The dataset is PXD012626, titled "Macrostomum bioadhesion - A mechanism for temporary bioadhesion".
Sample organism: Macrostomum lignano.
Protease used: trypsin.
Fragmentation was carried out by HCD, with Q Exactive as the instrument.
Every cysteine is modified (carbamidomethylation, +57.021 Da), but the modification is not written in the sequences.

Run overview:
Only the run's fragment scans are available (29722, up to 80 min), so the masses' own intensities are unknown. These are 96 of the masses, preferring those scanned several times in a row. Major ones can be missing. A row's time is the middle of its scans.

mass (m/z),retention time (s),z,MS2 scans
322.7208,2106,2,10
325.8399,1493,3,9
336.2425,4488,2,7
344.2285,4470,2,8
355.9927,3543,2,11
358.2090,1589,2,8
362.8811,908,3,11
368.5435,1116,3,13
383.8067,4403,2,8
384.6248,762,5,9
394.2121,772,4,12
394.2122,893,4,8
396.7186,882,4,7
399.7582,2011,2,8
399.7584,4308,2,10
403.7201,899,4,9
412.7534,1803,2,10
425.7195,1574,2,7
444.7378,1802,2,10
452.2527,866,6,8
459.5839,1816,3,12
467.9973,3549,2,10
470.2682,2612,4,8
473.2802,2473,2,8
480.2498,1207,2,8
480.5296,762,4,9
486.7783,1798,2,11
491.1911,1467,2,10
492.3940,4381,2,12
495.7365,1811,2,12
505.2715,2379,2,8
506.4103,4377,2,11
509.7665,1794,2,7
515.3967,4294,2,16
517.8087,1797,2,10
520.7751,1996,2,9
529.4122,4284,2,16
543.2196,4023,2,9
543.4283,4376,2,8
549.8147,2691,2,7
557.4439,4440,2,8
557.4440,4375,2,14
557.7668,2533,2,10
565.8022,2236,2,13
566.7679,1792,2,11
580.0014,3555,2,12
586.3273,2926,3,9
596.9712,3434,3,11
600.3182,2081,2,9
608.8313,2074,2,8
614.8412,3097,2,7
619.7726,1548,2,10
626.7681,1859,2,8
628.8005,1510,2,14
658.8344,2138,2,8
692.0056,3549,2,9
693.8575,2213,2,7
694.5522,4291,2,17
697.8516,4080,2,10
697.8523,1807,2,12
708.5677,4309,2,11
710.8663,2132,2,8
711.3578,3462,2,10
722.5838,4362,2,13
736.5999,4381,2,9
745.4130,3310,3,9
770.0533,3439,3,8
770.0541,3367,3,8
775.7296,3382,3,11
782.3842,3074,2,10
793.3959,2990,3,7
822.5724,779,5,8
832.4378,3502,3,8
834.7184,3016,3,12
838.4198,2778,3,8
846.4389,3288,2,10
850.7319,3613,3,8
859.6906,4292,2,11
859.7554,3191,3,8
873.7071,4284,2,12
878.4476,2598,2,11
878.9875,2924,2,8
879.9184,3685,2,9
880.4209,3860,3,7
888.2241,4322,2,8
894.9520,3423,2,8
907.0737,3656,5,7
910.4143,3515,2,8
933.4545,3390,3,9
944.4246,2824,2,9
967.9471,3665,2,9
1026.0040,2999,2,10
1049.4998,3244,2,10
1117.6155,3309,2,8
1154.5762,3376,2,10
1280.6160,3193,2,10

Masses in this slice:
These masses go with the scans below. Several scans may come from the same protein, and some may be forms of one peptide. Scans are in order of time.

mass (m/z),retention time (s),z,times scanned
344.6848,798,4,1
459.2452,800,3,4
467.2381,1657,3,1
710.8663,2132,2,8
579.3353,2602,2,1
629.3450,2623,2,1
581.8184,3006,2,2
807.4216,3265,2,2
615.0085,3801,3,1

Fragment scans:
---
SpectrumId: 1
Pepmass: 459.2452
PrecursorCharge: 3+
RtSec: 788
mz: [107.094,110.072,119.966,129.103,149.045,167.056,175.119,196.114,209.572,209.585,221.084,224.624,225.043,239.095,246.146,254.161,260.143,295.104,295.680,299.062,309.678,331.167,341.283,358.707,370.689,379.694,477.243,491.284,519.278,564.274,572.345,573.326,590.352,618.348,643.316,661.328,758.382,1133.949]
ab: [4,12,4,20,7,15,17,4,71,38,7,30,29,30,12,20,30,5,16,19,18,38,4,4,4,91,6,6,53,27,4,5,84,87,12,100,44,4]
Top hit: RPHGAVPPSQSSR
Estimated probability: 0.99
Annotation: 661.328 = y(6), 379.694 = y(7)^2, 618.348 = b(6), 590.352 = a(6), 519.278 = b(5), 758.382 = y(7), 331.167 = y(6)^2, 260.143 = b(5)^2, 224.624 = b(4)^2, 564.274 = y(5), 254.161 = b(2), 309.678 = b(6)^2, 175.119 = y(1), 110.072 = imm(H), 643.316 = y(6)-H2O, 477.243 = y(4), 491.284 = a(5), 370.689 = y(7)-H2O^2, 196.114 = b(3)^2

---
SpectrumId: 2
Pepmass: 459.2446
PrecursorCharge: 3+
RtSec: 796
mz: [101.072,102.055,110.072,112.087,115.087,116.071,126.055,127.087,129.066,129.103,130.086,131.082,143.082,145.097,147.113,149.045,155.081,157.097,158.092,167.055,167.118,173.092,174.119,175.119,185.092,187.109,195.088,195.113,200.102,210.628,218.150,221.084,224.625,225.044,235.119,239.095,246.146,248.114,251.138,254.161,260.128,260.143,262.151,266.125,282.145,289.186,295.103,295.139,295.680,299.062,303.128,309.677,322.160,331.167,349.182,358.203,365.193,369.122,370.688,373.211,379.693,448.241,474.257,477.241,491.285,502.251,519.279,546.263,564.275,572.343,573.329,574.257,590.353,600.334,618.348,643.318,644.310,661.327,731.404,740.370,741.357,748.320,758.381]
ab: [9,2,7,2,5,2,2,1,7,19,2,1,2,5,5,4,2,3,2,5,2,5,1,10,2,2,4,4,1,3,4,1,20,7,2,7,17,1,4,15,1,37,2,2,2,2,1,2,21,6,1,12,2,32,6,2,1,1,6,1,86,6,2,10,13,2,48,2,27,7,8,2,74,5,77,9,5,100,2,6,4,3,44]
The same precursor as scan 1 and at about the same time. Recurring here: that scan's b(6)^2, y(1), y(4), y(5), y(6), y(6)^2, y(7) and y(7)^2.
Top hit: RPHGAVPPSQSSR
Estimated probability: 0.99
Annotation: 661.327 = y(6), 379.693 = y(7)^2, 618.348 = b(6), 590.353 = a(6), 519.279 = b(5), 758.381 = y(7), 260.143 = b(5)^2, 331.167 = y(6)^2, 564.275 = y(5), 224.625 = b(4)^2, 254.161 = b(2), 491.285 = a(5), 309.677 = b(6)^2, 175.119 = y(1), 477.241 = y(4), 643.318 = y(6)-H2O, 101.072 = imm(Q), 110.072 = imm(H), 129.066 = internal GA, 370.688 = y(7)-H2O^2, 448.241 = b(4), 740.370 = y(7)-H2O, 349.182 = y(3), 600.334 = b(6)-H2O, 195.113 = internal PP, 195.088 = internal HG, 741.357 = y(7)-NH3, 251.138 = b(5)-H2O^2, 157.097 = internal PS-CO, 358.203 = b(7)^2, 546.263 = y(5)-H2O, 262.151 = y(2), 266.125 = internal HGA, 322.160 = y(6)-H2O^2, 167.118 = internal PP-CO, 282.145 = internal PPS, 112.087 = imm(R-NH3), 502.251 = b(5)-NH3, 185.092 = internal PS, 235.119 = internal PH, 158.092 = y(1)-NH3, 187.109 = b(3)-H2O^2, 373.211 = b(3)-H2O, 365.193 = internal HGAV, 303.128 = internal SQS

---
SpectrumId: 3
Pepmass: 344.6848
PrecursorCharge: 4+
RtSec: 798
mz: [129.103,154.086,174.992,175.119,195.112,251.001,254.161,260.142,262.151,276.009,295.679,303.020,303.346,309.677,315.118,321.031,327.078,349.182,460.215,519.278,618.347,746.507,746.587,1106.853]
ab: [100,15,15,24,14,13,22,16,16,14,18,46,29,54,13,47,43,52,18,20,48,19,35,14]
Same neutral mass as scan 2, in a different charge state and at about the same time. The peaks in common include that scan's b(2), b(5), b(5)^2, b(6), b(6)^2, y(1), y(2) and y(3).
Top hit: RPHGAVPPSQSSR
Estimated probability: 0.99
Annotation: 309.677 = b(6)^2, 349.182 = y(3), 618.347 = b(6), 175.119 = y(1), 254.161 = b(2), 519.278 = b(5), 460.215 = y(4)-NH3, 262.151 = y(2), 260.142 = b(5)^2

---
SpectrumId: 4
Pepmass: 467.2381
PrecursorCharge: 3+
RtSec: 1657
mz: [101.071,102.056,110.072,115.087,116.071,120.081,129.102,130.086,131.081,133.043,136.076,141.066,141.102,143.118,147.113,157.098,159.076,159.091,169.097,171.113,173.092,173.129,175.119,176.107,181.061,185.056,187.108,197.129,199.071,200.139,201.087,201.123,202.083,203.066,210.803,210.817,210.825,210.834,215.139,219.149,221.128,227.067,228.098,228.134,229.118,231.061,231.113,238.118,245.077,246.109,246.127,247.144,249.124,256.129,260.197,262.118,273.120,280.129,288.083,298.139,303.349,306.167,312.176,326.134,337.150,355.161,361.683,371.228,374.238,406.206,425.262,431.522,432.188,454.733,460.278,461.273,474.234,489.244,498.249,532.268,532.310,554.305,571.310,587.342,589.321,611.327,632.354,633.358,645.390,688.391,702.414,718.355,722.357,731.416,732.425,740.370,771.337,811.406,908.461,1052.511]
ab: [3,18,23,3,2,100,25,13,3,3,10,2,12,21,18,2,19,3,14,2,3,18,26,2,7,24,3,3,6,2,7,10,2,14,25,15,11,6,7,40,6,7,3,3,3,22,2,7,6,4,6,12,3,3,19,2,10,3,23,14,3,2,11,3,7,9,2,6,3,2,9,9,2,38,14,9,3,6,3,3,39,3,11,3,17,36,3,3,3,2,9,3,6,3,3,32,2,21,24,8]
Top hit: VFTGSPAEGELHR
Estimated probability: 0.99
Annotation: 120.081 = imm(F), 219.149 = a(2), 454.733 = y(8)^2, 611.327 = y(5), 740.370 = y(6), 175.119 = y(1), 908.461 = y(8), 110.072 = imm(H), 811.406 = y(7), 102.056 = imm(E), 298.139 = internal PAE, 247.144 = b(2), 312.176 = y(2), 355.161 = internal PAEG, 425.262 = y(3), 1052.511 = y(10), 238.118 = internal SPA-H2O, 489.244 = y(9)-H2O^2, 722.357 = y(6)-H2O, 246.109 = internal TGS, 256.129 = internal SPA, 498.249 = y(9)^2, 554.305 = y(4), 228.098 = internal TGS-H2O, 280.129 = internal PAE-H2O, 474.234 = b(5)-H2O, 361.683 = y(6)-H2O^2, 306.167 = y(5)^2, 406.206 = y(7)^2

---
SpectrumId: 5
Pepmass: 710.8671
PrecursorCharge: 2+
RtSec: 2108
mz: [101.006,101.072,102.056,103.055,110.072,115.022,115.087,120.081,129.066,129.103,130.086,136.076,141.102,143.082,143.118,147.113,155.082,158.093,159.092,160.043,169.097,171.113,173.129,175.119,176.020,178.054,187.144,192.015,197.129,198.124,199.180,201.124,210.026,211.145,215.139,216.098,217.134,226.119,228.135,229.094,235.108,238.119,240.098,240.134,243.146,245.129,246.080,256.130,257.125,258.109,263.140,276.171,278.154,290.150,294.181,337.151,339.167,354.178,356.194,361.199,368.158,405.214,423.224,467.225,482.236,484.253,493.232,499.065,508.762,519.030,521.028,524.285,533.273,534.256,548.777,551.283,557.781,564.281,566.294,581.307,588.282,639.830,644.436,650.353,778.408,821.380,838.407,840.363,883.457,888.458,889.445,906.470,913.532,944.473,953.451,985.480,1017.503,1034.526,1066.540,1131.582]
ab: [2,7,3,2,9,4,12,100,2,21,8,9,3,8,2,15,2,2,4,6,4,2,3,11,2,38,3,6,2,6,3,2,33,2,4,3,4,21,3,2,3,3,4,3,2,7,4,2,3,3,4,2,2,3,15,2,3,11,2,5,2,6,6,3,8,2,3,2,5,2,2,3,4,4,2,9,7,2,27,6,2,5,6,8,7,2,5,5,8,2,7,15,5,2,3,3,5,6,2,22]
Top hit: APSVLIHDYYSR
Estimated probability: 0.65
Annotation: 175.119 = y(1), 110.072 = imm(H), 136.076 = imm(Y), 840.363 = y(6), 169.097 = b(2), 141.102 = a(2), 953.451 = y(7), 228.135 = a(3), 238.119 = b(3)-H2O, 588.282 = y(4), 256.130 = b(3), 1066.540 = y(8), 158.093 = y(1)-NH3

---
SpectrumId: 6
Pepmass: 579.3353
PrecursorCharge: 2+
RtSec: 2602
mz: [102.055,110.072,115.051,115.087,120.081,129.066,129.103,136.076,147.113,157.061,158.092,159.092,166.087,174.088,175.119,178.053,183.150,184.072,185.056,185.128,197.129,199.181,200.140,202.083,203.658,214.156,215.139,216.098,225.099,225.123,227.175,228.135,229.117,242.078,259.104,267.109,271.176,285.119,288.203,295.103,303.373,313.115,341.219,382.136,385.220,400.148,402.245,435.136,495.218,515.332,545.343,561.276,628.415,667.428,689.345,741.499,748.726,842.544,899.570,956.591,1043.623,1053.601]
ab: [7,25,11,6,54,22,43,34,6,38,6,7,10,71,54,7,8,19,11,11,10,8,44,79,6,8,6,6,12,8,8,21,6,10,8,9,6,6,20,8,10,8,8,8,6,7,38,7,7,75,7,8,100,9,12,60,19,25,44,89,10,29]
Top hit: NSGGTLLLNIR
Estimated probability: 0.99
Annotation: 628.415 = y(5), 956.591 = y(9), 202.083 = b(2), 515.332 = y(4), 174.088 = a(2), 741.499 = y(6), 175.119 = y(1), 200.140 = internal LN-CO, 899.570 = y(8), 402.245 = y(3), 842.544 = y(7), 228.135 = internal LN, 288.203 = y(2), 184.072 = b(2)-H2O, 185.056 = b(2)-NH3, 115.051 = internal GG, 242.078 = b(3)-NH3, 197.129 = internal TL-H2O, 1043.623 = y(10), 341.219 = internal LLN, 199.181 = internal LL-CO, 227.175 = internal LL, 259.104 = b(3), 400.148 = b(5)-NH3, 271.176 = y(2)-NH3, 385.220 = y(3)-NH3, 158.092 = y(1)-NH3, 215.139 = internal TL, 216.098 = internal GGT

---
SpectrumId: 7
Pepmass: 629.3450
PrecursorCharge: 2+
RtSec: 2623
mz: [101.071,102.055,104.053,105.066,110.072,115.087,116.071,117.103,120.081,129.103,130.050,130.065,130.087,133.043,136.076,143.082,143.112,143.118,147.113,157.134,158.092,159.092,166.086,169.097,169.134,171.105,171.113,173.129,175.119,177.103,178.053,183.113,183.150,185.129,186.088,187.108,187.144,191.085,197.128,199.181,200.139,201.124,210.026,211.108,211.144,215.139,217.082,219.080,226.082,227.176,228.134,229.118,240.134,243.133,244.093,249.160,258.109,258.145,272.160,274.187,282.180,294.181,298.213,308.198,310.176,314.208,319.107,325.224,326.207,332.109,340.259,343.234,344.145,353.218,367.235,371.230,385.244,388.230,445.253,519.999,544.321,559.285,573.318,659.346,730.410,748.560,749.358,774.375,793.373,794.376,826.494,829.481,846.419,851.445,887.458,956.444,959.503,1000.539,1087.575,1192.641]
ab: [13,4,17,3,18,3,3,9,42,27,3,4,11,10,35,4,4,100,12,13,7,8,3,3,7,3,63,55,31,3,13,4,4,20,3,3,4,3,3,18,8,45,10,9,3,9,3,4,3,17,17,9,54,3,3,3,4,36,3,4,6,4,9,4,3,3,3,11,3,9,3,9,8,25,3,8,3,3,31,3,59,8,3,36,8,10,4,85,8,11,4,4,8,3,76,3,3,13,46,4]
Top hit: AVSLLDDVGNVR
Estimated probability: 0.99
Annotation: 143.118 = a(2), 774.375 = y(7), 887.458 = y(8), 171.113 = b(2), 544.321 = y(5), 173.129 = internal SL-CO, 240.134 = b(3)-H2O, 1087.575 = y(10), 201.124 = internal SL, 659.346 = y(6), 258.145 = b(3), 175.119 = y(1), 445.253 = y(4), 353.218 = b(4)-H2O, 199.181 = internal LL-CO, 227.176 = internal LL, 1000.539 = y(9), 229.118 = internal LD, 343.234 = a(4), 371.230 = b(4), 344.145 = internal LDD, 158.092 = y(1)-NH3, 274.187 = y(2), 183.113 = internal SL-H2O, 187.108 = internal VS, 314.208 = internal SLL, 388.230 = y(3), 169.097 = internal VS-H2O

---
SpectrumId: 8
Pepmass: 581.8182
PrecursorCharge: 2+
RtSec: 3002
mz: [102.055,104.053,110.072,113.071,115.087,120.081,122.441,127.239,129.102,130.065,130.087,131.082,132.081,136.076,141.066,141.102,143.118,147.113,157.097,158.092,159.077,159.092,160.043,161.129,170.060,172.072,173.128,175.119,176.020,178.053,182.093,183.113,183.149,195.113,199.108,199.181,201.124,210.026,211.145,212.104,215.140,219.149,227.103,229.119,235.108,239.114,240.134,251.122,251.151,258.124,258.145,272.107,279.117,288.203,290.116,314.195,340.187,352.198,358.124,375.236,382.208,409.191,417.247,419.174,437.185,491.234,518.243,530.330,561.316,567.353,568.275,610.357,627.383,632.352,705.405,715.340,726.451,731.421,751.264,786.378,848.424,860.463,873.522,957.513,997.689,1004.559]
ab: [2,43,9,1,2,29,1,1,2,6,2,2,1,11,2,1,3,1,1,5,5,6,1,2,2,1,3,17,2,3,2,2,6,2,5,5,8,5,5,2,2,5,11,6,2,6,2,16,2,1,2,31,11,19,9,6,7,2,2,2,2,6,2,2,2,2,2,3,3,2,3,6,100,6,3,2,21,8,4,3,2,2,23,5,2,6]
Top hit: GTMFVPIELR
Estimated probability: 0.99
Annotation: 627.383 = y(5), 104.053 = imm(M), 272.107 = b(3)-H2O, 120.081 = imm(F), 873.522 = y(7), 726.451 = y(6), 288.203 = y(2), 175.119 = y(1), 251.122 = internal MF-CO, 279.117 = internal MF, 290.116 = b(3), 340.187 = internal PIE, 409.191 = a(4), 314.195 = y(5)^2, 1004.559 = y(8), 183.149 = internal PI-CO, 610.357 = y(5)-NH3, 159.077 = b(2), 158.092 = y(1)-NH3, 211.145 = internal PI, 530.330 = y(4), 141.066 = b(2)-H2O, 518.243 = b(5)-H2O, 131.082 = a(2), 417.247 = y(3), 437.185 = b(4), 419.174 = b(4)-H2O, 102.055 = imm(E)

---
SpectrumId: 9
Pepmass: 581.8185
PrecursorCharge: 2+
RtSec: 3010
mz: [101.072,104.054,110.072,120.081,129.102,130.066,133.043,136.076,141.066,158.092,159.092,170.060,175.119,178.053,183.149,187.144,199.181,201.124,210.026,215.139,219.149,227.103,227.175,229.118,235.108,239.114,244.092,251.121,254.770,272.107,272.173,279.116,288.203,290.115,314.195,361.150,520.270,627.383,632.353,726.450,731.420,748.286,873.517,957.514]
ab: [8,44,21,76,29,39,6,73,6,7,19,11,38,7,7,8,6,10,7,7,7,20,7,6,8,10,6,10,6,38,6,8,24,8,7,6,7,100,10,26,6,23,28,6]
The same precursor as scan 8 and at about the same time. Shared peaks include that scan's b(3), y(1), y(2), y(5), y(5)^2, y(6) and y(7).
Top hit: GTMFVPIELR
Estimated probability: 0.99
Annotation: 627.383 = y(5), 120.081 = imm(F), 104.054 = imm(M), 272.107 = b(3)-H2O, 175.119 = y(1), 873.517 = y(7), 726.450 = y(6), 288.203 = y(2), 251.121 = internal MF-CO, 290.115 = b(3), 279.116 = internal MF, 158.092 = y(1)-NH3, 314.195 = y(5)^2, 141.066 = b(2)-H2O

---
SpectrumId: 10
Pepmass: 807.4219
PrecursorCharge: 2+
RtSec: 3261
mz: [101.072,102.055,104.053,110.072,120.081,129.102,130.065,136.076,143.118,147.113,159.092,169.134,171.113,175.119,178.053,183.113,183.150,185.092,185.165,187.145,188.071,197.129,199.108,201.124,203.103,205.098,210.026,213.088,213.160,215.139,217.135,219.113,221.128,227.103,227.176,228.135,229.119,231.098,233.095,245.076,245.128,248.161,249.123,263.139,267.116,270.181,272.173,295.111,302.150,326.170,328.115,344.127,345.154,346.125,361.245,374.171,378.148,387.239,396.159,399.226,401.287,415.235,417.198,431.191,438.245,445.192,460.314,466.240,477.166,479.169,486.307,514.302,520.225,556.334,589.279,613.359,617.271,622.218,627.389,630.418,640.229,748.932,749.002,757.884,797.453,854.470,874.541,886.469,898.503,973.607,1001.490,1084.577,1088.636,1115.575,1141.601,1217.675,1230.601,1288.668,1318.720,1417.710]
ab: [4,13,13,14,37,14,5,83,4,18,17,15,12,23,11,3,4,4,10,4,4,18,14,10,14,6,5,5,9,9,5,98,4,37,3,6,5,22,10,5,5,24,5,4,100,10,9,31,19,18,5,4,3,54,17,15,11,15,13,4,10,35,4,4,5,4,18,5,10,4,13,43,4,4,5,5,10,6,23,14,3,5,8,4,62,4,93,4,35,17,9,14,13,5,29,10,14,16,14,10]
Top hit: VPEFGWTPSPDLLR
Estimated probability: 0.99
Annotation: 797.453 = y(7), 120.081 = imm(F), 898.503 = y(8), 1141.601 = y(10), 175.119 = y(1), 326.170 = b(3), 197.129 = b(2), 159.092 = imm(W), 1288.668 = y(11), 374.171 = internal PEF, 169.134 = a(2), 1084.577 = y(9), 102.055 = imm(E), 1417.710 = y(12), 401.287 = y(3), 617.271 = internal PEFGW, 613.359 = y(5), 399.226 = y(7)^2, 757.884 = y(13)^2, 431.191 = internal PEFG, 345.154 = internal GWT
Probably mixed in: YMTEDVPFGLVITK/2 at m/z 806.92, with 147.113 = y(1), 248.161 = y(2), 295.111 = b(2), 361.245 = y(3), 396.159 = b(3), 460.314 = y(4), 630.418 = y(6), 640.229 = b(5), 874.541 = y(8), 973.607 = y(9), 1088.636 = y(10), 1217.675 = y(11), 1318.720 = y(12)

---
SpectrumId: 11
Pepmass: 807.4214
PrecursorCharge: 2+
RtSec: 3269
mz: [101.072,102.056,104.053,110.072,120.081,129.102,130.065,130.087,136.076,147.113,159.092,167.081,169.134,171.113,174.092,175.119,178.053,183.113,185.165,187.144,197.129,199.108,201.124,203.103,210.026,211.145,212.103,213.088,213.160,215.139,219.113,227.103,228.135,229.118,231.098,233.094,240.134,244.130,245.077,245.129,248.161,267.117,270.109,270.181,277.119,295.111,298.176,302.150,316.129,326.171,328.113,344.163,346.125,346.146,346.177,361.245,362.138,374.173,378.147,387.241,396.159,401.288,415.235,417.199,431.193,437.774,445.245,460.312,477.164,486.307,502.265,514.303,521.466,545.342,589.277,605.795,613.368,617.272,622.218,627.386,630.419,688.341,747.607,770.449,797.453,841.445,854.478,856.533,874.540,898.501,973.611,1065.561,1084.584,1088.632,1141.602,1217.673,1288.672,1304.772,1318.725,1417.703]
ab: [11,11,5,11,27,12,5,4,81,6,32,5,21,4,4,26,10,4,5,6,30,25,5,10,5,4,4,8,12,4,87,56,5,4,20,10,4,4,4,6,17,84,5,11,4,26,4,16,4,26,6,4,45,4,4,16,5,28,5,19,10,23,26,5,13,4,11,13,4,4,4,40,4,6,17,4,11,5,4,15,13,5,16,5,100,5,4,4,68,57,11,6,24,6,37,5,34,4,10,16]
Same precursor as scan 10 and at about the same time. Shared peaks include scan 10's y(3), y(5), y(7), y(8), y(9), y(10), y(11) and y(12).
Top hit: VPEFGWTPSPDLLR
Estimated probability: 0.99
Annotation: 797.453 = y(7), 898.501 = y(8), 1141.602 = y(10), 1288.672 = y(11), 159.092 = imm(W), 197.129 = b(2), 374.173 = internal PEF, 120.081 = imm(F), 326.171 = b(3), 175.119 = y(1), 1084.584 = y(9), 401.288 = y(3), 169.134 = a(2), 1417.703 = y(12), 431.193 = internal PEFG, 613.368 = y(5), 102.056 = imm(E), 617.272 = internal PEFGW, 298.176 = a(3)
Probably mixed in: YMTEDVPFGLVITK/2 at m/z 806.92, with 147.113 = y(1), 248.161 = y(2), 295.111 = b(2), 361.245 = y(3), 396.159 = b(3), 460.312 = y(4), 630.419 = y(6), 874.540 = y(8), 973.611 = y(9), 1088.632 = y(10), 1217.673 = y(11), 1318.725 = y(12)

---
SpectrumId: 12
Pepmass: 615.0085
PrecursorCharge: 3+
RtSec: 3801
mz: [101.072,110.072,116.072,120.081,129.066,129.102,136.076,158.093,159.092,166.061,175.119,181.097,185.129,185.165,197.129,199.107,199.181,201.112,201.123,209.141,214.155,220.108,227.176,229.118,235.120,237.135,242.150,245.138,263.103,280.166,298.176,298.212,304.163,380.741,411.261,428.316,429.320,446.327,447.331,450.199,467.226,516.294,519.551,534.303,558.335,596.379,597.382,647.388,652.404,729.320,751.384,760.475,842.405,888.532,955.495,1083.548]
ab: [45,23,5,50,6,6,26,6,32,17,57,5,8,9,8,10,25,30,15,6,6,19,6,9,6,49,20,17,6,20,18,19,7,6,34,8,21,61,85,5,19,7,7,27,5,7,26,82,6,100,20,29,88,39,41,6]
Top hit: VHPTVLLQIIDFYER
Estimated probability: 0.99
Annotation: 729.320 = y(5), 842.405 = y(6), 647.388 = b(6), 175.119 = y(1), 120.081 = imm(F), 237.135 = b(2), 101.072 = imm(Q), 955.495 = y(7), 888.532 = b(8), 411.261 = internal PTVL, 760.475 = b(7), 534.303 = b(5), 136.076 = imm(Y), 199.181 = internal LL-CO, 110.072 = imm(H), 242.150 = internal LQ, 280.166 = internal PTV-H2O, 467.226 = y(3), 298.176 = internal PTV, 201.123 = internal TV, 199.107 = internal PT, 229.118 = internal ID, 304.163 = y(2), 516.294 = b(5)-H2O, 235.120 = internal HP, 1083.548 = y(8), 263.103 = internal DF, 380.741 = b(7)^2, 214.155 = internal LQ-CO, 652.404 = internal PTVLLQ, 158.093 = y(1)-NH3, 209.141 = a(2), 227.176 = internal LL, 450.199 = y(3)-NH3, 181.097 = internal PT-H2O

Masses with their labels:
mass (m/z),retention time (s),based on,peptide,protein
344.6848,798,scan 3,RPHGAVPPSQSSR,PDZ domain-containing protein (A0A1I8GEY9)
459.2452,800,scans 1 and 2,RPHGAVPPSQSSR,PDZ domain-containing protein (A0A1I8GEY9)
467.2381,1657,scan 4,VFTGSPAEGELHR,PDZ domain-containing protein (A0A1I8GEY9)
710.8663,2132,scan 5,APSVLIHDYYSR (uncertain),"Eukaryotic translation initiation factor 3 subunit F (A0A1I8H6C5), if the peptide is right"
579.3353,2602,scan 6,NSGGTLLLNIR,PDZ domain-containing protein (A0A1I8GEY9)
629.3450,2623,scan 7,AVSLLDDVGNVR,Eukaryotic translation initiation factor 3 subunit F (A0A1I8H6C5)
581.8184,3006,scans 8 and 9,GTMFVPIELR,Eukaryotic translation initiation factor 3 subunit F (A0A1I8H6C5)
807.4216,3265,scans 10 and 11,VPEFGWTPSPDLLR,PDZ domain-containing protein (A0A1I8GEY9)
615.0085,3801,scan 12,VHPTVLLQIIDFYER,Eukaryotic translation initiation factor 3 subunit F (A0A1I8H6C5)

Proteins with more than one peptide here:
- Scans 1, 2, 3, 4, 6, 10 and 11: 4 peptides of PDZ domain-containing protein (A0A1I8GEY9). These scans cover residues 36-48, 74-97 and 242-255 of its 516 residues.
- Scans 7, 8, 9 and 12: 3 peptides of Eukaryotic translation initiation factor 3 subunit F (A0A1I8H6C5). These scans cover residues 222-236, 360-369 and 393-404 of its 3785 residues. Scan 5 may belong here too.